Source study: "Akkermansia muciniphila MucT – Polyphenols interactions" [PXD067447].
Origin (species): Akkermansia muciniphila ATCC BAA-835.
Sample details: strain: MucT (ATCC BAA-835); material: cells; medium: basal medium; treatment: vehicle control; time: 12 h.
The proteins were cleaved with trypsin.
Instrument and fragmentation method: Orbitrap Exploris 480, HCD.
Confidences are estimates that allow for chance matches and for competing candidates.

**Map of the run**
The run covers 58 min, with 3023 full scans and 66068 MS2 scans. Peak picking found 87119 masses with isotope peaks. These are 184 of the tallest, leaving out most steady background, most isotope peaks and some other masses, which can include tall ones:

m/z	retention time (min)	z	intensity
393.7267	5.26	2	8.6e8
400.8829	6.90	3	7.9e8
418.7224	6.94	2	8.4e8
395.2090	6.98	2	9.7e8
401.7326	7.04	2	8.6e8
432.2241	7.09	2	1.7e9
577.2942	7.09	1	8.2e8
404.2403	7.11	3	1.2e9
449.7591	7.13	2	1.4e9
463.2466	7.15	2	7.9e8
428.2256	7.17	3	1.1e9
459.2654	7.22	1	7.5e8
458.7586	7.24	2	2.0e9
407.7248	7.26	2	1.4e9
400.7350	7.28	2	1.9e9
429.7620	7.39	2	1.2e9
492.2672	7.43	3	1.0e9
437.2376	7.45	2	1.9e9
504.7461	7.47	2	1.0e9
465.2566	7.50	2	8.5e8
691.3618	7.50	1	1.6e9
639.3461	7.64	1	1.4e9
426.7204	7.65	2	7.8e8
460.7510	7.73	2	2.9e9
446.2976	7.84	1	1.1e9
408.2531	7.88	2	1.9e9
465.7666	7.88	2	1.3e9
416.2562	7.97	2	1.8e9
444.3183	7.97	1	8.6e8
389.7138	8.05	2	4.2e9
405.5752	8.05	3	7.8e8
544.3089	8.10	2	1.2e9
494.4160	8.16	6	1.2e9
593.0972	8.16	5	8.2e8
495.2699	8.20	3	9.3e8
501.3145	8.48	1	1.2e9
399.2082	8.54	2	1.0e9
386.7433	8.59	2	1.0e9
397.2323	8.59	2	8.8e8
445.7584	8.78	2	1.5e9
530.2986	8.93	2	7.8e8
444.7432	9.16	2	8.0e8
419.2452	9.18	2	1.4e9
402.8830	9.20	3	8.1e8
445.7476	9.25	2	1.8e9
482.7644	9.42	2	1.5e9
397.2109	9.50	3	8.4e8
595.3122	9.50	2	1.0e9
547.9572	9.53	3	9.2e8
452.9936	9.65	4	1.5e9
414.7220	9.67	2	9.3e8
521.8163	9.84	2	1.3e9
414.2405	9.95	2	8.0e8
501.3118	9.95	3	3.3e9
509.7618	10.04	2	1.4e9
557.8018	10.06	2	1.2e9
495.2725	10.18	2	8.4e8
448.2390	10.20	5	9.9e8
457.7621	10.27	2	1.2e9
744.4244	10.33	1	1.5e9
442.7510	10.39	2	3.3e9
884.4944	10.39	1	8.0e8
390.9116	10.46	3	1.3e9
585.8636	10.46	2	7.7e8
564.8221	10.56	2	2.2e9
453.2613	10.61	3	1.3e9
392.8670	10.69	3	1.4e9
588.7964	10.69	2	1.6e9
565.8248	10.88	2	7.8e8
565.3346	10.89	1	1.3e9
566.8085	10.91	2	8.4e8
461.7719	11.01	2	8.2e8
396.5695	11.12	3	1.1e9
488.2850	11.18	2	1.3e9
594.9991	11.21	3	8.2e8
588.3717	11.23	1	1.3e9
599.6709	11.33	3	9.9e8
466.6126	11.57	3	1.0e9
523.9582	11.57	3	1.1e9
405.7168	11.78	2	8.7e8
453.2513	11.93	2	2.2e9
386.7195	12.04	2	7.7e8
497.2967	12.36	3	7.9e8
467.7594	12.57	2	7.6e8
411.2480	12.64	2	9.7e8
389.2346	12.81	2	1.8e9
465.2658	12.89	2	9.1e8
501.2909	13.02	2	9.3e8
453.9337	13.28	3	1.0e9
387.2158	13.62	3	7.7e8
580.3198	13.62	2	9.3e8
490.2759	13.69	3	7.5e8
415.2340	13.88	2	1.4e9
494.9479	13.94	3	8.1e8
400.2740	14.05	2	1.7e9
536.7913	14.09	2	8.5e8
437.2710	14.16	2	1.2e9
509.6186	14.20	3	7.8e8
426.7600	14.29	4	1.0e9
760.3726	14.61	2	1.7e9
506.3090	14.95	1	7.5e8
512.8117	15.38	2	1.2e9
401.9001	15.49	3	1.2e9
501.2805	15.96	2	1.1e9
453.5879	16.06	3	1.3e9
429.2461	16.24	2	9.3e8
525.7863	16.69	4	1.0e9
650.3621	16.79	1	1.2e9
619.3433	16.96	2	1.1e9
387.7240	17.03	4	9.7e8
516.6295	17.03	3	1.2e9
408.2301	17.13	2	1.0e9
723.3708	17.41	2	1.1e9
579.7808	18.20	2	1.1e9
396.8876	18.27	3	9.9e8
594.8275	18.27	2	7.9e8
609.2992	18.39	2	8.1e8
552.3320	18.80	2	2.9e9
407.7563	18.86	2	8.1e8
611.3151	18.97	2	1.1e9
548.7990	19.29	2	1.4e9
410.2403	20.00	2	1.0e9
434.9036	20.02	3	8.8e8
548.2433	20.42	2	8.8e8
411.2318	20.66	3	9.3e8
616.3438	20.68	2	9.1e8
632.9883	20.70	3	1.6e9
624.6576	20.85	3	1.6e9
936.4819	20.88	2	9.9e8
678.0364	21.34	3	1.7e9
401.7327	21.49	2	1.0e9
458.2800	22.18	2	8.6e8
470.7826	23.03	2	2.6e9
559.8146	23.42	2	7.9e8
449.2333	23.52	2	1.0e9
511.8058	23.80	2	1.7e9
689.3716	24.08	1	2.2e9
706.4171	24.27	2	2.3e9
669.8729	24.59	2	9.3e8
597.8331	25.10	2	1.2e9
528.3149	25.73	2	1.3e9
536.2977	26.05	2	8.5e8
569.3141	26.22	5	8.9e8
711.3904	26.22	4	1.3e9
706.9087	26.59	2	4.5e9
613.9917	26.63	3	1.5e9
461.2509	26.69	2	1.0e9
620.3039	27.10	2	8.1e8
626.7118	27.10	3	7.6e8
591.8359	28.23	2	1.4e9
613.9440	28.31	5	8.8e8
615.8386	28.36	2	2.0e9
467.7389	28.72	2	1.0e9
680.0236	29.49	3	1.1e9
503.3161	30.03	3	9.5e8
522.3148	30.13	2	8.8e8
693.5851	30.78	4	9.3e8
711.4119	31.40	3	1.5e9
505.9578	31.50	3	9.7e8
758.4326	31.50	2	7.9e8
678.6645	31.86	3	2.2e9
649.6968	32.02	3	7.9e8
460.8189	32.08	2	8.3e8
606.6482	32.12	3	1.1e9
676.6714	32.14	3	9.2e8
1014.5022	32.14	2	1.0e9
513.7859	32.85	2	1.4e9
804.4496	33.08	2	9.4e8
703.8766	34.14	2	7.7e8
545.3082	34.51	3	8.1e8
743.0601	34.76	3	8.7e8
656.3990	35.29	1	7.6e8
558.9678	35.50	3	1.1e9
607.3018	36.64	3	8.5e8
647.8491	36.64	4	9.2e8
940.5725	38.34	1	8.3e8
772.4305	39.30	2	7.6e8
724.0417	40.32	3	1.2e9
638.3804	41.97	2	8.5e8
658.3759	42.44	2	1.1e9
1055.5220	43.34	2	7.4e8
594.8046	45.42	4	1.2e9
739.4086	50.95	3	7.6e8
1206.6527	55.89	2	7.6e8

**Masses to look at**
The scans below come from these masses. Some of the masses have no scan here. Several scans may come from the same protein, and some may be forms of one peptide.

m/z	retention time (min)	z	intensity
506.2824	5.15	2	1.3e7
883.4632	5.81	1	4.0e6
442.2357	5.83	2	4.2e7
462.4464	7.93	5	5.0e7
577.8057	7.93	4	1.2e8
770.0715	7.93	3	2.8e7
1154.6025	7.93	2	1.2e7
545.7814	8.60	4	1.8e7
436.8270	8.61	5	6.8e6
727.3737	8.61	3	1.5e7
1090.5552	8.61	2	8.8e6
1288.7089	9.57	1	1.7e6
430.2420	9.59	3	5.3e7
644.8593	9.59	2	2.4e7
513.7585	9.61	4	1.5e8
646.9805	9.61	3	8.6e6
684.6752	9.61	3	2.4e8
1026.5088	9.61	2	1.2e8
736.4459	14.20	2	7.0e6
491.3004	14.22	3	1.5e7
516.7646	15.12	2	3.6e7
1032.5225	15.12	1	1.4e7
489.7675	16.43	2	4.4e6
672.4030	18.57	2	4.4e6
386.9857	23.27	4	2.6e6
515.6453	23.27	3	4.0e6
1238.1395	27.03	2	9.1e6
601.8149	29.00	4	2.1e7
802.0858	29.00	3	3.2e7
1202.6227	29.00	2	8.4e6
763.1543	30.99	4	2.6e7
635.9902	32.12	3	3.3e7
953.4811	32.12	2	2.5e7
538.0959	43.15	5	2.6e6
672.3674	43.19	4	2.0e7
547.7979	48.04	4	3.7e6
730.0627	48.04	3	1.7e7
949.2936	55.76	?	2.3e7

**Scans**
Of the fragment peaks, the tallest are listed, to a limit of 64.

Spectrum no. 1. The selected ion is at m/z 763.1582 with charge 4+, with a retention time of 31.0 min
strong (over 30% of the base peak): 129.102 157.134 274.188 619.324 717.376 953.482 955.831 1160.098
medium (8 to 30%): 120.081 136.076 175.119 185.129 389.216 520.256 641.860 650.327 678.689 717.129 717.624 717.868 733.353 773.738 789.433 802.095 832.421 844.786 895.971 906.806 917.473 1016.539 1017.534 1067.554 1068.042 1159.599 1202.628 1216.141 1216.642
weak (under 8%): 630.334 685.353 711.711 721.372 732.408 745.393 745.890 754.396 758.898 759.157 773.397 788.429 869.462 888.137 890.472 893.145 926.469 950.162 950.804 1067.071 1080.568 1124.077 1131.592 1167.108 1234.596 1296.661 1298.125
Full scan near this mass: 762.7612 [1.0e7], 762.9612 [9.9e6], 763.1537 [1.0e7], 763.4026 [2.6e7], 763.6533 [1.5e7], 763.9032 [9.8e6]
Ions assigned: 175.119 is y1+, 274.188 is y2+, 520.256 is y4+, 619.324 is y5+, 732.408 is y6+, 789.433 is y7+, 890.472 is y8+, 1234.596 is y12+, 745.393 is y14++, 895.971 is y17++, 953.482 is y18++, 1017.534 is y19++, 678.689 is y19+++, 1067.071 is y20++, 711.711 is y20+++, 1131.592 is y21++, 1167.108 is y22++, 1202.628 is y23++, 802.095 is y23+++, 844.786 is y24+++, 906.806 is y26+++, 955.831 is y27+++, 185.129 is b2+, 389.216 is b4+, 788.429 is b8+, 917.473 is b9+, 1016.539 is b10+, 630.334 is b12++, 1080.568 is b21++, 754.396 is b22+++, 1159.599 is b23++, 773.397 is b23+++, 1216.141 is b24++, 157.134 is a2+, 758.898 is p-NH3++++, 120.081 is Imm-F, 745.890 is y14++ isotope, 773.738 is b23+++ isotope, 1160.098 is b23++ isotope, 1216.642 is b24++ isotope
Candidate peptides: {"AIFGEKAAEVKDTSLRVPSGCTGIVMDVR": 0.90}

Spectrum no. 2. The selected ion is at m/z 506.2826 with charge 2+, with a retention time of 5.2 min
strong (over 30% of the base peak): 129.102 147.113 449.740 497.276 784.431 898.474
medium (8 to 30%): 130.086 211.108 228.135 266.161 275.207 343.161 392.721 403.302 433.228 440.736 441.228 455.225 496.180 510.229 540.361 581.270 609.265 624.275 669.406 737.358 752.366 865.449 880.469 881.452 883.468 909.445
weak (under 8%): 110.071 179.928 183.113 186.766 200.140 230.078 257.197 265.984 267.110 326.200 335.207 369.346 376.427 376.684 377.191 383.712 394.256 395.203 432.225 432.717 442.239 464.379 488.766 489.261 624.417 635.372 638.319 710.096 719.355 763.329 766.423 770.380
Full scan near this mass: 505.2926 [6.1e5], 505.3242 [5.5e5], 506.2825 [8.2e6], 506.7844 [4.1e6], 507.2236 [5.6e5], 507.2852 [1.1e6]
Ions assigned: 147.113 is y1+, 275.207 is y2+, 403.302 is y3+, 540.361 is y4+, 669.406 is y5+, 335.207 is y5++, 784.431 is y6+, 392.721 is y6++, 898.474 is y7+, 449.740 is y7++, 228.135 is b2+, 343.161 is b3+, 609.265 is b5+, 737.358 is b6+, 865.449 is b7+, 433.228 is b7++, 129.102 is y1-H2O+, 130.086 is y1-NH3+, 257.197 is y2-H2O+, 326.200 is y5-H2O++, 766.423 is y6-H2O+, 383.712 is y6-H2O++, 880.469 is y7-H2O+, 881.452 is y7-NH3+, 440.736 is y7-H2O++, 441.228 is y7-NH3++, 211.108 is b2-NH3+, 719.355 is b6-H2O+, 200.140 is a2+, 581.270 is a5+, 497.276 is p-H2O++, 230.078 is int ND, 266.161 is int HK, 267.110 is int EH, 377.191 is int EHK-H2O, 394.256 is int HKK, 395.203 is int EHK, 496.180 is int NDEH, 510.229 is int DEHK, 110.071 is Imm-H
Candidate peptides: {"INDEHKKK": 0.99}

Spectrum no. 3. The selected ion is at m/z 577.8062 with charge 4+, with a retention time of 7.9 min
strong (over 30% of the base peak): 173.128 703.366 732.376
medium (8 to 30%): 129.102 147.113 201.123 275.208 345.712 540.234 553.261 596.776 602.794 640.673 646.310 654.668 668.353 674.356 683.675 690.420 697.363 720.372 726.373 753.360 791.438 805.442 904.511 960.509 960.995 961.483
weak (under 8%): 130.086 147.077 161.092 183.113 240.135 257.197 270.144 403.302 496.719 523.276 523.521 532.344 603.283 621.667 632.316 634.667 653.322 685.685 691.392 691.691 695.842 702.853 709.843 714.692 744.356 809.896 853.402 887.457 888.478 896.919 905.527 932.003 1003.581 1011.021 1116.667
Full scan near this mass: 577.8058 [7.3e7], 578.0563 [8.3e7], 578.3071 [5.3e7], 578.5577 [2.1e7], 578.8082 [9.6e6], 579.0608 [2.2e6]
Ions assigned: 147.113 is y1+, 275.208 is y2+, 403.302 is y3+, 532.344 is y4+, 690.420 is y6+, 345.712 is y6++, 805.442 is y7+, 904.511 is y8+, 1003.581 is y9+, 1116.667 is y10+, 791.438 is y14++, 888.478 is y16++, 932.003 is y17++, 621.667 is y17+++, 960.509 is y18++, 640.673 is y18+++, 1011.021 is y19++, 674.356 is y19+++, 703.366 is y20+++, 732.376 is y21+++, 201.123 is b2+, 596.776 is b12++, 653.322 is b13++, 702.853 is b14++, 809.896 is b16++, 129.102 is y1-H2O+, 130.086 is y1-NH3+, 257.197 is y2-H2O+, 183.113 is b2-H2O+, 270.144 is b3-H2O+, 173.128 is a2+
Candidate peptides: {"ISSTGSGHHRGDLVVDSAEKKK": 0.99}

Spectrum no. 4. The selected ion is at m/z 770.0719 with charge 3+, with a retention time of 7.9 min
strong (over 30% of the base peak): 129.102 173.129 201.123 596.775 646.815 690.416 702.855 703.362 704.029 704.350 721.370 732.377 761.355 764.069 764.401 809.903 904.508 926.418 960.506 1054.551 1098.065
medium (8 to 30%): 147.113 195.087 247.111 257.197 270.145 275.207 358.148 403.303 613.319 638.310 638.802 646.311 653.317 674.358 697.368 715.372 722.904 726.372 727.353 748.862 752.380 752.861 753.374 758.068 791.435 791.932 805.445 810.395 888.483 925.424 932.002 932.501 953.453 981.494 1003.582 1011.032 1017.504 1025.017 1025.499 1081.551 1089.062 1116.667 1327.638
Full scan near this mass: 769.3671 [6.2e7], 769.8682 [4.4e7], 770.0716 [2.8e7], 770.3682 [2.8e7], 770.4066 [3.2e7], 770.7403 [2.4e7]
The same neutral mass as scan 3, in a different charge state and at about the same time. The peaks in common include that scan's y10+, y14++, y16++, y17++, y18++, y19++, y19+++ and y21+++.
Ions assigned: 147.113 is y1+, 275.207 is y2+, 403.303 is y3+, 690.416 is y6+, 805.445 is y7+, 904.508 is y8+, 1003.582 is y9+, 1116.667 is y10+, 722.904 is y13++, 791.435 is y14++, 888.483 is y16++, 932.002 is y17++, 960.506 is y18++, 1011.032 is y19++, 674.358 is y19+++, 1054.551 is y20++, 1098.065 is y21++, 732.377 is y21+++, 201.123 is b2+, 596.775 is b12++, 653.317 is b13++, 702.855 is b14++, 752.380 is b15++, 809.903 is b16++, 953.453 is b19++, 1017.504 is b20++, 1081.551 is b21++, 129.102 is y1-H2O+, 257.197 is y2-H2O+, 1089.062 is y21-H2O++, 270.145 is b3-H2O+, 173.129 is a2+, 764.069 is p-H2O+++, 764.401 is p-NH3+++, 195.087 is int GH, 791.932 is y14++ isotope, 932.501 is y17++ isotope
Candidate peptides: {"ISSTGSGHHRGDLVVDSAEKKK": 0.99}

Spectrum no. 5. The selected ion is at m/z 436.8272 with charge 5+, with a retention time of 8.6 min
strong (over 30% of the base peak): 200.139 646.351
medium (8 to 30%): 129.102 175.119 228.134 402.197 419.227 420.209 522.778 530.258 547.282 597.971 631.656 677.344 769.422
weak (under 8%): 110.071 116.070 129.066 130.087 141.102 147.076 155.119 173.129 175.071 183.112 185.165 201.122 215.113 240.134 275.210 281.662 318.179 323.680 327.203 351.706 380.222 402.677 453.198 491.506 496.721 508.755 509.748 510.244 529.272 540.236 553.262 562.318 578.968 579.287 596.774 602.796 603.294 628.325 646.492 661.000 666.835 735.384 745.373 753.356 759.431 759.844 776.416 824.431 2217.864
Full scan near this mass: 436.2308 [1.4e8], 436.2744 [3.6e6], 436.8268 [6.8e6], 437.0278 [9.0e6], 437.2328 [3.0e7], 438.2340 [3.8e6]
Relative to scan 4, this peptide measures about 128.09 Da lighter. Shared peaks include that scan's b2+, b12++ and y2+. Moved by the same mass, divided by the ion's charge: scan 4's y6+ to 562.318 (y5+ here), y7+ to 677.344 (y6+ here), y8+ to 776.416 (y7+ here), y16++ to 824.431 (y15++ here), y19+++ to 631.656 (y18+++ here).
Ions assigned: 275.210 is y2+, 562.318 is y5+, 281.662 is y5++, 677.344 is y6+, 776.416 is y7+, 824.431 is y15++, 578.968 is y16+++, 597.971 is y17+++, 631.656 is y18+++, 201.122 is b2+, 596.774 is b12++, 129.102 is y1-H2O+, 130.087 is y1-NH3+, 183.112 is b2-H2O+, 530.258 is b11-H2O++, 173.129 is a2+, 110.071 is Imm-H
Candidate peptides: {"ISSTGSGHHRGDLVVDSAEKK": 0.99}
Probable co-eluting peptide: NIVQTNGK (2+), giving 228.134 is b2+, 318.179 is y3+, 327.203 is b3+, 419.227 is y4+, 547.282 is y5+, 646.351 is y6+, 759.431 is y7+

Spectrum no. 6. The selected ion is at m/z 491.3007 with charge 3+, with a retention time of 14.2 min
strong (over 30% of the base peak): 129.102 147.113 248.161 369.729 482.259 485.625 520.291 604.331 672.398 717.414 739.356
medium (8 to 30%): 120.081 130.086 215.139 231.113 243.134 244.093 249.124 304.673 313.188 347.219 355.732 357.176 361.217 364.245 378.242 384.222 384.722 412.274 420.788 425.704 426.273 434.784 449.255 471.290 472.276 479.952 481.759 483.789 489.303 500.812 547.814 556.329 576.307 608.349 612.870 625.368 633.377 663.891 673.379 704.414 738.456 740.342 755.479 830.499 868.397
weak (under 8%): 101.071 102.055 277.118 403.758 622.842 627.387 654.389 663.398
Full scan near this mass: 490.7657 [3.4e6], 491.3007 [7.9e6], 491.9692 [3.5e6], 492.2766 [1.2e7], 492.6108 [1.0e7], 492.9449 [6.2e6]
Ions assigned: 147.113 is y1+, 248.161 is y2+, 489.303 is y4+, 604.331 is y5+, 717.414 is y6+, 830.499 is y7+, 608.349 is y10++, 672.398 is y11++, 129.102 is b2++, 755.479 is b6+, 378.242 is b6++, 434.784 is b7++, 556.329 is b9++, 612.870 is b10++, 663.398 is b11++, 130.086 is y1-NH3+, 471.290 is y4-H2O+, 472.276 is y4-NH3+, 663.891 is y11-NH3++, 625.368 is b5-NH3+, 313.188 is b5-NH3++, 738.456 is b6-NH3+, 369.729 is b6-NH3++, 426.273 is b7-NH3++, 483.789 is b8-NH3++, 547.814 is b9-NH3++, 654.389 is b11-H2O++, 485.625 is p-NH3+++, 215.139 is int LT, 244.093 is int DQ, 357.176 is int IDQ, 101.071 is Imm-Q, 102.055 is Imm-E
Candidate peptides: {"KKKEQLIDQLTK": 0.99}

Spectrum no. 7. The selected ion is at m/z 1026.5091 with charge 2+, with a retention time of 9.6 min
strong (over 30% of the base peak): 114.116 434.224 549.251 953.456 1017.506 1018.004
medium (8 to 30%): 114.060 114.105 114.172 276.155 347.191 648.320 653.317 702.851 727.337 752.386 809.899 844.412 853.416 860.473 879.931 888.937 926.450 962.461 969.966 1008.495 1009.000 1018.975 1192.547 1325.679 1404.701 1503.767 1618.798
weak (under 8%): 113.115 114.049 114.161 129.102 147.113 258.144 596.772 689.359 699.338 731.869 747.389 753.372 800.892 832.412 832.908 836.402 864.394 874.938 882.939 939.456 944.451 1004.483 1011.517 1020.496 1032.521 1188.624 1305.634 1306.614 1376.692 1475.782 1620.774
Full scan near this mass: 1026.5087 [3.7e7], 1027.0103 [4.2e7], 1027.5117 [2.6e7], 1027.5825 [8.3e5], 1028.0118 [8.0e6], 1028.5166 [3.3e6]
Relative to scan 5, the neutral mass is about 128.10 Da lighter. Recurring here: that scan's b12++. Shifted by that mass: that scan's y2+ to 147.113 (y1+ here), y5+ to 434.224 (y4+ here), y6+ to 549.251 (y5+ here), y7+ to 648.320 (y6+ here).
Ions assigned: 147.113 is y1+, 276.155 is y2+, 347.191 is y3+, 434.224 is y4+, 549.251 is y5+, 648.320 is y6+, 747.389 is y7+, 860.473 is y8+, 1032.521 is y10+, 1188.624 is y11+, 1325.679 is y12+, 731.869 is y13++, 832.412 is y16++, 882.939 is y17++, 926.450 is y18++, 969.966 is y19++, 727.337 is b8+, 864.394 is b9+, 1020.496 is b10+, 1192.547 is b12+, 596.772 is b12++, 1305.634 is b13+, 653.317 is b13++, 1404.701 is b14+, 702.851 is b14++, 1503.767 is b15+, 752.386 is b15++, 1618.798 is b16+, 809.899 is b16++, 853.416 is b17++, 888.937 is b18++, 953.456 is b19++, 129.102 is y1-H2O+, 258.144 is y2-H2O+, 800.892 is b16-H2O++, 844.412 is b17-H2O++, 879.931 is b18-H2O++, 944.451 is b19-H2O++, 699.338 is a8+, 836.402 is a9+, 1017.506 is p-H2O++, 1018.004 is p-NH3++, 832.908 is y16++ isotope
Candidate peptides: {"ISSTGSGHHRGDLVVDSAEK": 0.99}

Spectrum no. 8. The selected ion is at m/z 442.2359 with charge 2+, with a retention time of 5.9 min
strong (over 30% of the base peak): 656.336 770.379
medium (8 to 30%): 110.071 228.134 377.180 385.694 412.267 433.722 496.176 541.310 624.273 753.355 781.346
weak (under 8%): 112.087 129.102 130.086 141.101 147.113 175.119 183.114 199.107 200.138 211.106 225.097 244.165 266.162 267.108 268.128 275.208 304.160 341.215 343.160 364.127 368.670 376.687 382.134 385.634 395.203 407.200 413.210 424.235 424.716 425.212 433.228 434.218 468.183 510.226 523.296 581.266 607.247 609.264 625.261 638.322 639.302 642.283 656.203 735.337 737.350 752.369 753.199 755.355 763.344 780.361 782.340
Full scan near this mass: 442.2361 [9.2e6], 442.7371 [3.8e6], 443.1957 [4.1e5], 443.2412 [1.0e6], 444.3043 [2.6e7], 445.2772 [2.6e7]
Compared with scan 2, this peptide measures about 128.09 Da lighter. Shared peaks include that scan's b2+, b3+, b5+, y1+ and y2+. Shifted by that mass, divided by the ion's charge: scan 2's y4+ to 412.267 (y3+ here), y5+ to 541.310 (y4+ here), y6+ to 656.336 (y5+ here), y7+ to 770.379 (y6+ here), y7++ to 385.694 (y6++ here).
Ions assigned: 147.113 is y1+, 275.208 is y2+, 412.267 is y3+, 541.310 is y4+, 656.336 is y5+, 770.379 is y6+, 385.694 is y6++, 228.134 is b2+, 343.160 is b3+, 609.264 is b5+, 129.102 is y1-H2O+, 130.086 is y1-NH3+, 523.296 is y4-H2O+, 638.322 is y5-H2O+, 752.369 is y6-H2O+, 753.355 is y6-NH3+, 376.687 is y6-H2O++, 377.180 is y6-NH3++, 211.106 is b2-NH3+, 200.138 is a2+, 581.266 is a5+, 433.228 is p-H2O++, 433.722 is p-NH3++, 266.162 is int HK, 267.108 is int EH, 364.127 is int DEH-H2O, 382.134 is int DEH, 395.203 is int EHK, 496.176 is int NDEH, 110.071 is Imm-H
Candidate peptides: {"INDEHKK": 0.99}

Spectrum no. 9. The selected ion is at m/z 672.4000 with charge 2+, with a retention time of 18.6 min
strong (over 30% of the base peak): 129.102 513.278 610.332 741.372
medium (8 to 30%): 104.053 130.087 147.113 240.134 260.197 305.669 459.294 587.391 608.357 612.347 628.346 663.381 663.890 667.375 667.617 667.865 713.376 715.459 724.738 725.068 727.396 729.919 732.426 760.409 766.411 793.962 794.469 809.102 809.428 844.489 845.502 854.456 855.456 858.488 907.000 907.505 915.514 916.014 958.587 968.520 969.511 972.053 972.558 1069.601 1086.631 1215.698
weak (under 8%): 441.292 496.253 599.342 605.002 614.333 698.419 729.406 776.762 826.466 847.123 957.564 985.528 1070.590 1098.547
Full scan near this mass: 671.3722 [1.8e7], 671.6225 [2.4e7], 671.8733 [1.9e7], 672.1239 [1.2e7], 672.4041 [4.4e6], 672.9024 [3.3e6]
Ions assigned: 147.113 is y1+, 732.426 is y6+, 845.502 is y7+, 958.587 is y8+, 1086.631 is y9+, 1215.698 is y10+, 608.357 is y10++, 727.396 is b6+, 855.456 is b7+, 1069.601 is b9+, 599.342 is b10++, 129.102 is y1-H2O+, 130.087 is y1-NH3+, 240.134 is b2-H2O+, 663.381 is p-H2O++, 663.890 is p-NH3++
Candidate peptides: {"KEQLIDQLTKK": 0.99}

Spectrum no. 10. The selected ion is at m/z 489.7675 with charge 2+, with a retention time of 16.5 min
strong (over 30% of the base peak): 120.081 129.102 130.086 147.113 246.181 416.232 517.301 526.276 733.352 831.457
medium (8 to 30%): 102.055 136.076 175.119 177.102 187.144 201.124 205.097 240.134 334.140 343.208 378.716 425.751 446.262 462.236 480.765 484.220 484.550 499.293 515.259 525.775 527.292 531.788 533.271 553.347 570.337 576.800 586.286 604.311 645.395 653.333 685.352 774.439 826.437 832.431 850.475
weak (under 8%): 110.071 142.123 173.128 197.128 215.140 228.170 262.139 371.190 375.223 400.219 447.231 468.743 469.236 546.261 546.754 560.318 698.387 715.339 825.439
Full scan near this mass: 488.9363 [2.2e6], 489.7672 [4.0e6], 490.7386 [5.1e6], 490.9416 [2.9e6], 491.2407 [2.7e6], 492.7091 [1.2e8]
Ions assigned: 147.113 is y1+, 246.181 is y2+, 375.223 is y3+, 446.262 is y4+, 517.301 is y5+, 645.395 is y6+, 774.439 is y7+, 831.457 is y8+, 416.232 is y8++, 205.097 is b2+, 334.140 is b3+, 462.236 is b4+, 533.271 is b5+, 604.311 is b6+, 733.352 is b7+, 129.102 is y1-H2O+, 130.086 is y1-NH3+, 228.170 is y2-H2O+, 499.293 is y5-H2O+, 378.716 is y7-H2O++, 515.259 is b5-H2O+, 715.339 is b7-H2O+, 177.102 is a2+, 480.765 is p-H2O++, 371.190 is int AAEV, 400.219 is int EKAA, 102.055 is Imm-E, 120.081 is Imm-F
Candidate peptides: {"FGEKAAEVK": 0.99}

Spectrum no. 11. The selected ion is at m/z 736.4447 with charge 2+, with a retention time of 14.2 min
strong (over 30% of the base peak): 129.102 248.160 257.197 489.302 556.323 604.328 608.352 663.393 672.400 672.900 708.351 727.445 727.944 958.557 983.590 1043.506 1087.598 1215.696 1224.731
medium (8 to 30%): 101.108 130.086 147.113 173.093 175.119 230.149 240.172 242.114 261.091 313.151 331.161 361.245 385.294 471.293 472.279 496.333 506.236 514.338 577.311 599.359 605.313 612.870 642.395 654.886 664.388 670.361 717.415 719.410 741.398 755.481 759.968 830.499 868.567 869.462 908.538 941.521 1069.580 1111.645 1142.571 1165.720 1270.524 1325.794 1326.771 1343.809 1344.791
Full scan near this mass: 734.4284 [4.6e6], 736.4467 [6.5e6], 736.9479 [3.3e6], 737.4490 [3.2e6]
Same neutral mass as scan 6, in a different charge state and at about the same time. Recurring here: that scan's y1+, y2+, y4+, y5+, y6+, y7+, y10++ and y11++.
Ions assigned: 147.113 is y1+, 248.160 is y2+, 361.245 is y3+, 489.302 is y4+, 604.328 is y5+, 717.415 is y6+, 830.499 is y7+, 958.557 is y8+, 1087.598 is y9+, 1215.696 is y10+, 608.352 is y10++, 672.400 is y11++, 257.197 is b2+, 385.294 is b3+, 514.338 is b4+, 642.395 is b5+, 755.481 is b6+, 868.567 is b7+, 983.590 is b8+, 1111.645 is b9+, 556.323 is b9++, 1224.731 is b10+, 612.870 is b10++, 663.393 is b11++, 129.102 is y1-H2O+, 130.086 is y1-NH3+, 230.149 is y2-H2O+, 471.293 is y4-H2O+, 472.279 is y4-NH3+, 1069.580 is y9-H2O+, 1326.771 is y11-NH3+, 240.172 is b2-NH3+, 654.886 is b11-NH3++, 101.108 is a1+, 727.445 is p-H2O++, 672.900 is y11++ isotope
Candidate peptides: {"KKKEQLIDQLTK": 0.99}

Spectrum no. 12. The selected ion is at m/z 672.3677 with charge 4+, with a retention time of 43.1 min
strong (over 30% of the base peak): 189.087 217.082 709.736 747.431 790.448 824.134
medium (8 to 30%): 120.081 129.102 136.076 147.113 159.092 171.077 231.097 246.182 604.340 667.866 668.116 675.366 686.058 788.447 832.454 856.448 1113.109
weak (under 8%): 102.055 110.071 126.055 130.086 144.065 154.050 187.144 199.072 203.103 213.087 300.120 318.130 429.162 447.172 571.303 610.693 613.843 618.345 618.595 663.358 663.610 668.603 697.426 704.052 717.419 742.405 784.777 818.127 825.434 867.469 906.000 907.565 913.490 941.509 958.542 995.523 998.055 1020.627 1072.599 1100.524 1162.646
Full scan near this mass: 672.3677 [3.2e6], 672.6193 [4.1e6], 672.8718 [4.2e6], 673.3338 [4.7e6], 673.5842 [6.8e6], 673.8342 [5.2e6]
Ions assigned: 147.113 is y1+, 246.182 is y2+, 1162.646 is y11+, 610.693 is y16+++, 686.058 is y18+++, 709.736 is y19+++, 747.431 is y20+++, 790.448 is y21+++, 824.134 is y22+++, 618.345 is y22++++, 217.082 is b2+, 318.130 is b3+, 447.172 is b4+, 129.102 is y1-H2O+, 130.086 is y1-NH3+, 199.072 is b2-H2O+, 300.120 is b3-H2O+, 429.162 is b4-H2O+, 189.087 is a2+, 667.866 is p-H2O++++, 668.116 is p-NH3++++, 203.103 is int ET-CO, 213.087 is int ET-H2O, 231.097 is int ET, 102.055 is Imm-E, 120.081 is Imm-F, 618.595 is y22++++ isotope
Candidate peptides: {"SETELAPEERLLRAIFGEKAAEVK": 0.90}
Probable co-eluting peptide: KPVTTVAPLLYDLTSLQR (3+), giving 604.340 is y5+, 697.426 is b7+, 832.454 is y7+, 907.565 is b9+, 995.523 is y8+

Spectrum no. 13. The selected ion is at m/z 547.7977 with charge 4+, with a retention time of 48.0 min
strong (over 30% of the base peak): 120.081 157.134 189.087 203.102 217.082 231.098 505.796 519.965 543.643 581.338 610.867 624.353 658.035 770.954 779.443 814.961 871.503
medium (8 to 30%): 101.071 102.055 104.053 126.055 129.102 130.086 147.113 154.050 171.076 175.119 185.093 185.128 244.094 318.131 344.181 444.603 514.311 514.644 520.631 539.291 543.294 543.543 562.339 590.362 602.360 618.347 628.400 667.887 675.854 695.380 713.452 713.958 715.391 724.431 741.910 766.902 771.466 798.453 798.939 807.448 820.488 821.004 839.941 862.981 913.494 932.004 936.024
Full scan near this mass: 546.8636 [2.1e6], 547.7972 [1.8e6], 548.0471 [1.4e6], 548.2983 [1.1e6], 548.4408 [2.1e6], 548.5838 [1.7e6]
Relative to scan 12, the neutral mass is about 498.28 Da lighter. Shared peaks include scan 12's b2+, b3+ and y1+. Shifted by that mass, divided by the ion's charge: that scan's y16+++ to 444.603 (y11+++ here), y18+++ to 519.965 (y13+++ here), y19+++ to 543.643 (y14+++ here), y20+++ to 581.338 (y15+++ here), y21+++ to 624.353 (y16+++ here).
Ions assigned: 147.113 is y1+, 444.603 is y11+++, 779.443 is y13++, 519.965 is y13+++, 814.961 is y14++, 543.643 is y14+++, 871.503 is y15++, 581.338 is y15+++, 936.024 is y16++, 624.353 is y16+++, 658.035 is y17+++, 217.082 is b2+, 318.131 is b3+, 129.102 is y1-H2O+, 130.086 is y1-NH3+, 675.854 is b12-H2O++, 189.087 is a2+, 543.294 is p-H2O++++, 543.543 is p-NH3++++, 157.134 is int LA-CO, 185.128 is int LA, 203.102 is int ET-CO, 231.098 is int ET, 344.181 is int TEL, 102.055 is Imm-E, 120.081 is Imm-F
Candidate peptides: {"SETELAPEERLLRAIFGEK": 0.90}

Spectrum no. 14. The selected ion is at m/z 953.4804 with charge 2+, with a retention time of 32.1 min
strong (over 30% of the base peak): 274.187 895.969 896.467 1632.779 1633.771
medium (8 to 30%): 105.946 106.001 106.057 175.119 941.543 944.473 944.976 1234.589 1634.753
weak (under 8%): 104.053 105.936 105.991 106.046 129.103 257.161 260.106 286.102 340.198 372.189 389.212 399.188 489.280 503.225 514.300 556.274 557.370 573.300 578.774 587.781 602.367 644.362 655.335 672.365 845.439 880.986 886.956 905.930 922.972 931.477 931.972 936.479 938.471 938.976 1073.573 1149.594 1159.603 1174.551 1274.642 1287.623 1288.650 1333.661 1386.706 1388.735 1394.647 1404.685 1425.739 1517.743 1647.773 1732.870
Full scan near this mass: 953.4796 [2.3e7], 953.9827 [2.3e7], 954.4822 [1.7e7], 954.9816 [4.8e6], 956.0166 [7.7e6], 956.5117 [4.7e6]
Against scan 1, this peptide measures about 1143.66 Da lighter. The peaks in common include that scan's y1+, y2+, y12+ and y17++. Moved by the same mass, divided by the ion's charge: that scan's b23++ to 587.781 (b12++ here).
Ions assigned: 175.119 is y1+, 274.187 is y2+, 389.212 is y3+, 1234.589 is y12+, 1333.661 is y13+, 845.439 is y16++, 895.969 is y17++, 573.300 is b5+, 672.365 is b6+, 1174.551 is b12+, 587.781 is b12++, 1287.623 is b13+, 1386.706 is b14+, 1517.743 is b15+, 1632.779 is b16+, 257.161 is y2-NH3+, 372.189 is y3-NH3+, 503.225 is y4-NH3+, 886.956 is y17-H2O++, 286.102 is b3-H2O+, 399.188 is b4-H2O+, 556.274 is b5-NH3+, 655.335 is b6-NH3+, 578.774 is b12-H2O++, 944.473 is p-H2O++, 944.976 is p-NH3++, 104.053 is Imm-M, 896.467 is y17++ isotope, 1633.771 is b16+ isotope
Candidate peptides: {"DTSLRVPSGCTGIVMDVR": 0.99}

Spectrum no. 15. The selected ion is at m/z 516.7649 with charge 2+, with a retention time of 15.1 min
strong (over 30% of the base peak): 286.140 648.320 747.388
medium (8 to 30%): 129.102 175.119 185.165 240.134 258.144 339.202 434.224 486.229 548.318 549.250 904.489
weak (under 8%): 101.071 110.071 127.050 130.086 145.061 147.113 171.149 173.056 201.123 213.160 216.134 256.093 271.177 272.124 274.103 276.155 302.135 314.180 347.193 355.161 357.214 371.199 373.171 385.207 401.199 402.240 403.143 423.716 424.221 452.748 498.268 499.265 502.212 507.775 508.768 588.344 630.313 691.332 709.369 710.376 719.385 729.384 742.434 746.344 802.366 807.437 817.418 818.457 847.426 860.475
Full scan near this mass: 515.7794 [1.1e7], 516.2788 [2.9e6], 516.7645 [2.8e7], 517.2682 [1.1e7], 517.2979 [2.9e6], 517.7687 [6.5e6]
Relative to scan 7, the neutral mass is about 1019.49 Da lighter. Recurring here: that scan's y1+, y2+, y3+, y4+, y5+, y6+, y7+ and y8+. Shifted by that mass: scan 7's b12+ to 173.056 (b2+ here), b13+ to 286.140 (b3+ here), b14+ to 385.207 (b4+ here).
Ions assigned: 147.113 is y1+, 276.155 is y2+, 347.193 is y3+, 434.224 is y4+, 549.250 is y5+, 648.320 is y6+, 747.388 is y7+, 860.475 is y8+, 173.056 is b2+, 286.140 is b3+, 385.207 is b4+, 129.102 is y1-H2O+, 130.086 is y1-NH3+, 630.313 is y6-H2O+, 729.384 is y7-H2O+, 145.061 is a2+, 258.144 is a3+, 357.214 is a4+, 185.165 is int LV-CO, 213.160 is int LV, 256.093 is int DSA-H2O, 274.103 is int DSA, 302.135 is int VDS, 373.171 is int VDSA, 403.143 is int DSAE
Candidate peptides: {"GDLVVDSAEK": 0.99}

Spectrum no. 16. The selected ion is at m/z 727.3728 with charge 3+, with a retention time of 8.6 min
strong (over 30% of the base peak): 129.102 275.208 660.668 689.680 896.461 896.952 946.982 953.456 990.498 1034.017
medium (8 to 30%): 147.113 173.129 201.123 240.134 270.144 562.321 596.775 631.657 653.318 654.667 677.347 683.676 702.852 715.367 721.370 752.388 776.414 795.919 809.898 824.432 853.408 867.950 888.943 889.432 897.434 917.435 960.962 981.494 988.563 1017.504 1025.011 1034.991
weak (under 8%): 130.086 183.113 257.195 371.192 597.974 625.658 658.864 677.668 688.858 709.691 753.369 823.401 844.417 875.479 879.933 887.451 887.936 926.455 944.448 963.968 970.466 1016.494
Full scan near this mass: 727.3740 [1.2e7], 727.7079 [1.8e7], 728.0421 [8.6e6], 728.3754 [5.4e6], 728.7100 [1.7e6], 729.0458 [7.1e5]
The same neutral mass as scan 5, at another charge and at about the same time. The peaks in common include that scan's b2+, b12++, y2+, y5+, y6+, y7+, y15++ and y18+++.
Ions assigned: 147.113 is y1+, 275.208 is y2+, 562.321 is y5+, 677.347 is y6+, 776.414 is y7+, 875.479 is y8+, 988.563 is y9+, 658.864 is y12++, 795.919 is y14++, 824.432 is y15++, 867.950 is y16++, 896.461 is y17++, 946.982 is y18++, 631.657 is y18+++, 990.498 is y19++, 660.668 is y19+++, 1034.017 is y20++, 689.680 is y20+++, 201.123 is b2+, 596.775 is b12++, 653.318 is b13++, 702.852 is b14++, 752.388 is b15++, 809.898 is b16++, 853.408 is b17++, 888.943 is b18++, 953.456 is b19++, 1017.504 is b20++, 129.102 is y1-H2O+, 130.086 is y1-NH3+, 257.195 is y2-H2O+, 887.451 is y17-H2O++, 887.936 is y17-NH3++, 981.494 is y19-H2O++, 1025.011 is y20-H2O++, 183.113 is b2-H2O+, 270.144 is b3-H2O+, 371.192 is b4-H2O+, 844.417 is b17-H2O++, 879.933 is b18-H2O++, 944.448 is b19-H2O++, 173.129 is a2+, 721.370 is p-H2O+++
Candidate peptides: {"ISSTGSGHHRGDLVVDSAEKK": 0.99}

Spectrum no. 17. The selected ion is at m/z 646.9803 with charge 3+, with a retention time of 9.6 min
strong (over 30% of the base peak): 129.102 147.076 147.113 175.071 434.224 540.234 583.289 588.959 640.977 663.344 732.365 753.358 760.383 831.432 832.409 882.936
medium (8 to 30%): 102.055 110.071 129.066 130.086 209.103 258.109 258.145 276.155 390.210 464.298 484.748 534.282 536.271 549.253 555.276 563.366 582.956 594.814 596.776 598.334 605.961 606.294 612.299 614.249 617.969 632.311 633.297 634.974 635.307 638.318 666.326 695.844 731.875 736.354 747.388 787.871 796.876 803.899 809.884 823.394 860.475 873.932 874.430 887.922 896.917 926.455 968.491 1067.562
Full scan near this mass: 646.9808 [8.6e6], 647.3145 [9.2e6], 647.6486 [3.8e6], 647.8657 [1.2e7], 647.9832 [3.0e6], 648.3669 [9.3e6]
Compared with scan 7, the neutral mass is about 113.08 Da lighter. The two peak together, so the shorter may have broken off the longer in the ion source. The peaks in common include scan 7's y2+, y4+, y5+, y7+, y8+, y13++, y17++ and y18++. Shifted by that mass, divided by the ion's charge: that scan's b8+ to 614.249 (b7+ here), b12++ to 540.234 (b11++ here), b13++ to 596.776 (b12++ here), b15++ to 695.844 (b14++ here), b16++ to 753.358 (b15++ here).
Ions assigned: 147.113 is y1+, 276.155 is y2+, 434.224 is y4+, 549.253 is y5+, 747.388 is y7+, 860.475 is y8+, 594.814 is y11++, 663.344 is y12++, 731.875 is y13++, 760.383 is y14++, 803.899 is y15++, 555.276 is y16+++, 882.936 is y17++, 588.959 is y17+++, 926.455 is y18++, 617.969 is y18+++, 175.071 is b2+, 614.249 is b7+, 540.234 is b11++, 596.776 is b12++, 695.844 is b14++, 753.358 is b15++, 796.876 is b16++, 896.917 is b18++, 129.102 is y1-H2O+, 130.086 is y1-NH3+, 258.145 is y2-H2O+, 209.103 is y4-NH3++, 873.932 is y17-H2O++, 874.430 is y17-NH3++, 258.109 is b3-H2O+, 787.871 is b16-H2O++, 823.394 is b17-H2O++, 147.076 is a2+, 640.977 is p-H2O+++, 102.055 is Imm-E, 110.071 is Imm-H
Candidate peptides: {"SSTGSGHHRGDLVVDSAEK": 0.99}

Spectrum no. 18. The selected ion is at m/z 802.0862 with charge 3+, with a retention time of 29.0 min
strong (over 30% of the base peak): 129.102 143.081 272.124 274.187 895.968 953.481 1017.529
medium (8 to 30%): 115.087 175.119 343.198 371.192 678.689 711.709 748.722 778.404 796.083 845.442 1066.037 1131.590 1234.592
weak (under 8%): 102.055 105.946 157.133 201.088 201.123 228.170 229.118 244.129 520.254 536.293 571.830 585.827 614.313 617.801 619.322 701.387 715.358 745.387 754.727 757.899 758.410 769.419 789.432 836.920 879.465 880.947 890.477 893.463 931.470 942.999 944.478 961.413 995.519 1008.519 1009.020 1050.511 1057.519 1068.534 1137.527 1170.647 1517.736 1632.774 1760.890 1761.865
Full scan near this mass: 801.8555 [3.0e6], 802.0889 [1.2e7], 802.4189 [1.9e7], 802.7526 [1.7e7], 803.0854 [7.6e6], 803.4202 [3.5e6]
Against scan 14, the neutral mass is about 498.29 Da heavier. Shared peaks include that scan's y1+, y2+, y12+, y16++ and y17++. Shifted by that mass, divided by the ion's charge: that scan's b6+ to 1170.647 (b11+ here), b12++ to 836.920 (b17++ here).
Ions assigned: 175.119 is y1+, 274.187 is y2+, 520.254 is y4+, 619.322 is y5+, 789.432 is y7+, 890.477 is y8+, 1050.511 is y10+, 1137.527 is y11+, 1234.592 is y12+, 617.801 is y12++, 745.387 is y14++, 845.442 is y16++, 895.968 is y17++, 953.481 is y18++, 1017.529 is y19++, 711.709 is y20+++, 1131.590 is y21++, 754.727 is y21+++, 778.404 is y22+++, 143.081 is b2+, 272.124 is b3+, 371.192 is b4+, 614.313 is b6+, 715.358 is b7+, 536.293 is b10++, 1170.647 is b11+, 585.827 is b11++, 836.920 is b17++, 893.463 is b18++, 942.999 is b19++, 1008.519 is b20++, 1066.037 is b21++, 944.478 is y18-H2O++, 1009.020 is y19-NH3++, 1057.519 is b21-NH3++, 115.087 is a2+, 244.129 is a3+, 343.198 is a4+, 796.083 is p-H2O+++, 201.088 is int AE, 201.123 is int SL, 228.170 is int VK, 229.118 is int EV, 102.055 is Imm-E
Candidate peptides: {"AAEVKDTSLRVPSGCTGIVMDVR": 0.99}

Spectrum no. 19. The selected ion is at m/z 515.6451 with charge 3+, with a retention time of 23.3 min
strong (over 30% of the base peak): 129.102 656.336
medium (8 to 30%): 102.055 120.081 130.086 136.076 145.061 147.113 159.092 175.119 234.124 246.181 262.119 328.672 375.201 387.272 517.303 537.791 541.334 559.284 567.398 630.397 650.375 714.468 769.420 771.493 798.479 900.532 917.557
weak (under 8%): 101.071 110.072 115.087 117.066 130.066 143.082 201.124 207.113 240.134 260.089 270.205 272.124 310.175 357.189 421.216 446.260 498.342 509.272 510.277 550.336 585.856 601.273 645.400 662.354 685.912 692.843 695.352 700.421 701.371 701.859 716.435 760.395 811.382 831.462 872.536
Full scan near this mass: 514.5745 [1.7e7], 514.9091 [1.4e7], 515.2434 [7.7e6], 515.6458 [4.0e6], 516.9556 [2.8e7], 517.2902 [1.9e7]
Compared with scan 10, this peptide measures about 566.39 Da heavier. Shared peaks include that scan's y1+, y2+, y4+, y5+, y6+ and y8+. Moved by the same mass: that scan's b2+ to 771.493 (b7+ here), b3+ to 900.532 (b8+ here).
Ions assigned: 147.113 is y1+, 246.181 is y2+, 446.260 is y4+, 517.303 is y5+, 645.400 is y6+, 831.462 is y8+, 567.398 is b5+, 714.468 is b6+, 771.493 is b7+, 900.532 is b8+, 550.336 is b10++, 585.856 is b11++, 650.375 is b12++, 129.102 is y1-H2O+, 130.086 is y1-NH3+, 537.791 is y10-NH3++, 541.334 is b10-H2O++, 872.536 is a8+, 272.124 is int AAE, 102.055 is Imm-E, 120.081 is Imm-F
Candidate peptides: {"LLRAIFGEKAAEVK": 0.99}

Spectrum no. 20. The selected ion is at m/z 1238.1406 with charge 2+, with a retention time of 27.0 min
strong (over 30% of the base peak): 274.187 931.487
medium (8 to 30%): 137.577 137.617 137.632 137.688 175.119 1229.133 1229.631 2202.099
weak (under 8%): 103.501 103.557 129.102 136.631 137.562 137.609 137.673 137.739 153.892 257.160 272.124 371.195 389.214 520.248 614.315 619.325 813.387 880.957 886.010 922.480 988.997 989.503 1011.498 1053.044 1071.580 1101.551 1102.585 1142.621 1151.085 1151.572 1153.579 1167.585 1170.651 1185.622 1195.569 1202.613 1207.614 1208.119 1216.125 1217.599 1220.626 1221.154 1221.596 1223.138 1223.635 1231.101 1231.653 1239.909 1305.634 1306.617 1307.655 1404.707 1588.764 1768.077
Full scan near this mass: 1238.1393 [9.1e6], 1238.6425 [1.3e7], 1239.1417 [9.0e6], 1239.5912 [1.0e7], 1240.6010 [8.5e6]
Compared with scan 18, the neutral mass is about 71.03 Da heavier. Shared peaks include that scan's b3+, b4+, b6+, b11+, y1+, y2+, y4+ and y5+. Shifted by that mass, divided by the ion's charge: that scan's b21++ to 1101.551, y12+ to 1305.634, y16++ to 880.957, y17++ to 931.487, y18++ to 988.997.
Ions assigned: 175.119 is y1+, 274.187 is y2+, 389.214 is y3+, 520.248 is y4+, 619.325 is y5+, 1305.634 is y12+, 1404.707 is y13+, 880.957 is y16++, 931.487 is y17++, 988.997 is y18++, 1053.044 is y19++, 1102.585 is y20++, 1202.613 is y22++, 272.124 is b3+, 371.195 is b4+, 614.315 is b6+, 1071.580 is b10+, 1170.651 is b11+, 2202.099 is b21+, 1101.551 is b21++, 1151.085 is b22++, 257.160 is y2-NH3+, 922.480 is y17-H2O++, 1229.133 is p-H2O++, 1229.631 is p-NH3++, 989.503 is y18++ isotope
Candidate peptides: {"AAEVKDTSLRVPSGC[Propionamide]TGIVMDVR": 0.65, "something unlisted": 0.35}

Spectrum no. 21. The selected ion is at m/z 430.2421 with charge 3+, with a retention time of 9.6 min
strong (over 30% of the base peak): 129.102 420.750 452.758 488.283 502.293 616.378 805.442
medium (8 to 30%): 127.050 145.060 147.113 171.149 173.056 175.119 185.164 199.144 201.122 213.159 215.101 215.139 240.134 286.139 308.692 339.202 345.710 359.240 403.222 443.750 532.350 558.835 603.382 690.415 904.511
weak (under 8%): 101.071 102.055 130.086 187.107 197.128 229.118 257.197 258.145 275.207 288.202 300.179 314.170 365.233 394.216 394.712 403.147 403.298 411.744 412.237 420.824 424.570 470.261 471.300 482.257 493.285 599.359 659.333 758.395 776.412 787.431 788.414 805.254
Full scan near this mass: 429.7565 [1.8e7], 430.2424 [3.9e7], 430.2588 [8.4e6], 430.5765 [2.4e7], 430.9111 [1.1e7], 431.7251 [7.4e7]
Relative to scan 15, the neutral mass is about 256.19 Da heavier. The peaks in common include scan 15's b2+, b3+ and y1+. Shifted by that mass: scan 15's y2+ to 532.350 (y4+ here), y3+ to 603.382 (y5+ here), y4+ to 690.415 (y6+ here), y5+ to 805.442 (y7+ here), y6+ to 904.511 (y8+ here).
Ions assigned: 147.113 is y1+, 275.207 is y2+, 403.298 is y3+, 532.350 is y4+, 603.382 is y5+, 690.415 is y6+, 345.710 is y6++, 805.442 is y7+, 403.222 is y7++, 904.511 is y8+, 452.758 is y8++, 502.293 is y9++, 558.835 is y10++, 173.056 is b2+, 286.139 is b3+, 129.102 is y1-H2O+, 130.086 is y1-NH3+, 257.197 is y2-H2O+, 787.431 is y7-H2O+, 788.414 is y7-NH3+, 394.216 is y7-H2O++, 394.712 is y7-NH3++, 443.750 is y8-H2O++, 493.285 is y9-H2O++, 145.060 is a2+, 258.145 is a3+, 424.570 is p-NH3+++, 171.149 is int VV-CO, 185.164 is int LV-CO, 187.107 is int VD-CO, 199.144 is int VV, 201.122 is int DL-CO, 213.159 is int LV, 215.101 is int VD, 229.118 is int DL, 314.170 is int VVD, 403.147 is int DSAE, 102.055 is Imm-E
Candidate peptides: {"GDLVVDSAEKKK": 0.99}

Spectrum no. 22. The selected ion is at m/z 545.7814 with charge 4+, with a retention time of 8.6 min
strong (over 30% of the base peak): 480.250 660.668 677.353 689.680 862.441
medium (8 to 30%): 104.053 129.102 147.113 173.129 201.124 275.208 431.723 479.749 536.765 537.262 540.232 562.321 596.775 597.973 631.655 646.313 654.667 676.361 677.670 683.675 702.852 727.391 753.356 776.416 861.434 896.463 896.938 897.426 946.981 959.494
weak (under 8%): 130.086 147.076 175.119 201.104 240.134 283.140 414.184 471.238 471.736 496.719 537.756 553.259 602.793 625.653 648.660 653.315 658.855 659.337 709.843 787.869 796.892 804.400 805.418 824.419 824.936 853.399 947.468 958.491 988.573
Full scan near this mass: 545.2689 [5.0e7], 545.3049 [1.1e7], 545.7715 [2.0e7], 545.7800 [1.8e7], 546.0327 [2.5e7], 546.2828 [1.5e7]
The same neutral mass as scan 16, in a different charge state and at about the same time. The peaks in common include scan 16's y9+, y12++, y15++, y17++, y18++, y18+++, y19+++ and y20+++.
Ions assigned: 147.113 is y1+, 275.208 is y2+, 562.321 is y5+, 677.353 is y6+, 776.416 is y7+, 988.573 is y9+, 658.855 is y12++, 727.391 is y13++, 824.419 is y15++, 896.463 is y17++, 597.973 is y17+++, 946.981 is y18++, 631.655 is y18+++, 660.668 is y19+++, 689.680 is y20+++, 201.124 is b2+, 596.775 is b12++, 653.315 is b13++, 702.852 is b14++, 129.102 is y1-H2O+, 130.086 is y1-NH3+, 659.337 is y6-H2O+, 173.129 is a2+
Candidate peptides: {"ISSTGSGHHRGDLVVDSAEKK": 0.99}

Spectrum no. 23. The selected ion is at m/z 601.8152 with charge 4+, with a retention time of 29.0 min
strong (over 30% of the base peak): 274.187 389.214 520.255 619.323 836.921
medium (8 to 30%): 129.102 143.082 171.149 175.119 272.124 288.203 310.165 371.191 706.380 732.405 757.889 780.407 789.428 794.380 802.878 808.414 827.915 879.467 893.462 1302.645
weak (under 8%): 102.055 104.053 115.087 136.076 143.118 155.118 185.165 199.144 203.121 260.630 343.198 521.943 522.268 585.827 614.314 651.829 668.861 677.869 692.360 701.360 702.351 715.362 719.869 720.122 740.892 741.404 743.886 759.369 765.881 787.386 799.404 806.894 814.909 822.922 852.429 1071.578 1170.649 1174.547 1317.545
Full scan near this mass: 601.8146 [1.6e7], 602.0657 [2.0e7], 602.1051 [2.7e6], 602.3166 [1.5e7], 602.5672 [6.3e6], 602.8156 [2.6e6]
The same neutral mass as scan 18, in a different charge state and at about the same time. The peaks in common include scan 18's b11++, b17++, b18++, y1+, y2+, y4+, y5+ and y7+.
Ions assigned: 175.119 is y1+, 274.187 is y2+, 389.214 is y3+, 520.255 is y4+, 260.630 is y4++, 619.323 is y5+, 310.165 is y5++, 732.405 is y6+, 789.428 is y7+, 143.082 is b2+, 272.124 is b3+, 371.191 is b4+, 614.314 is b6+, 715.362 is b7+, 1071.578 is b10+, 1170.649 is b11+, 585.827 is b11++, 677.869 is b13++, 706.380 is b14++, 757.889 is b15++, 808.414 is b16++, 836.921 is b17++, 893.462 is b18++, 668.861 is b13-H2O++, 799.404 is b16-H2O++, 827.915 is b17-H2O++, 115.087 is a2+, 343.198 is a4+, 102.055 is Imm-E, 104.053 is Imm-M
Candidate peptides: {"AAEVKDTSLRVPSGCTGIVMDVR": 0.99}

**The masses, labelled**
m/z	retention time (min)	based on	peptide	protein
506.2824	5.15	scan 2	INDEHKKK	rpoB
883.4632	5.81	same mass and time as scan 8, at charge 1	INDEHKK	rpoB
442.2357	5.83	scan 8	INDEHKK	rpoB
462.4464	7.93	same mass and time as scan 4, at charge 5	ISSTGSGHHRGDLVVDSAEKKK	rpoB
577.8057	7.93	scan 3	ISSTGSGHHRGDLVVDSAEKKK	rpoB
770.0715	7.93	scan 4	ISSTGSGHHRGDLVVDSAEKKK	rpoB
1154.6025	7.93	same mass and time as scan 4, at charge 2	ISSTGSGHHRGDLVVDSAEKKK	rpoB
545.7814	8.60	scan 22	ISSTGSGHHRGDLVVDSAEKK	rpoB
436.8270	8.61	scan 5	ISSTGSGHHRGDLVVDSAEKK	rpoB
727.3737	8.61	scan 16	ISSTGSGHHRGDLVVDSAEKK	rpoB
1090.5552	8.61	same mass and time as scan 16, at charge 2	ISSTGSGHHRGDLVVDSAEKK	rpoB
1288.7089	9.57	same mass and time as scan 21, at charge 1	GDLVVDSAEKKK	rpoB
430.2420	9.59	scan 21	GDLVVDSAEKKK	rpoB
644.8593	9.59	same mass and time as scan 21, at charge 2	GDLVVDSAEKKK	rpoB
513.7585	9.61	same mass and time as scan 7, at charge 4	ISSTGSGHHRGDLVVDSAEK	rpoB
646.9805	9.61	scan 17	SSTGSGHHRGDLVVDSAEK	rpoB
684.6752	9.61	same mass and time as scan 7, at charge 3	ISSTGSGHHRGDLVVDSAEK	rpoB
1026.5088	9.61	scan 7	ISSTGSGHHRGDLVVDSAEK	rpoB
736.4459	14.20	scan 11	KKKEQLIDQLTK	rpoB
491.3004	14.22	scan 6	KKKEQLIDQLTK	rpoB
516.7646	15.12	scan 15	GDLVVDSAEK	rpoB
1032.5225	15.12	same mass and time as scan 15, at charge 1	GDLVVDSAEK	rpoB
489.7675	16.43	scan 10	FGEKAAEVK	rpoB
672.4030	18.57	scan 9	KEQLIDQLTKK	rpoB
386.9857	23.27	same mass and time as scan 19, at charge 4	LLRAIFGEKAAEVK	rpoB
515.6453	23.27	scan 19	LLRAIFGEKAAEVK	rpoB
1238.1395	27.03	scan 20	AAEVKDTSLRVPSGC[Propionamide]TGIVMDVR (uncertain)	rpoB, if the peptide is right
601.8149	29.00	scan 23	AAEVKDTSLRVPSGCTGIVMDVR	rpoB
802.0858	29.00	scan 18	AAEVKDTSLRVPSGCTGIVMDVR	rpoB
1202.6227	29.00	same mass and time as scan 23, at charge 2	AAEVKDTSLRVPSGCTGIVMDVR	rpoB
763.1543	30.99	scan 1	AIFGEKAAEVKDTSLRVPSGCTGIVMDVR	rpoB
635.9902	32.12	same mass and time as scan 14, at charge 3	DTSLRVPSGCTGIVMDVR	rpoB
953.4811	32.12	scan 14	DTSLRVPSGCTGIVMDVR	rpoB
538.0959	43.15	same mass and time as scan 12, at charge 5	SETELAPEERLLRAIFGEKAAEVK	rpoB
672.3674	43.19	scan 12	SETELAPEERLLRAIFGEKAAEVK	rpoB
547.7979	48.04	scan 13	SETELAPEERLLRAIFGEK	rpoB
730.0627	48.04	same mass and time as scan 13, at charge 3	SETELAPEERLLRAIFGEK	rpoB
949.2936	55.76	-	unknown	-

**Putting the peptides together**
- Scans 1, 2, 3, 4, 5, 6, 7, 8, 9, 10, 11, 12, 13, 14, 15, 16, 17, 18, 19, 21, 22 and 23: 17 peptides of DNA-directed RNA polymerase subunit beta (rpoB, B2UQY2). These scans cover residues 839-902 and 907-925 of its 1312 residues. Scan 20 may belong here too.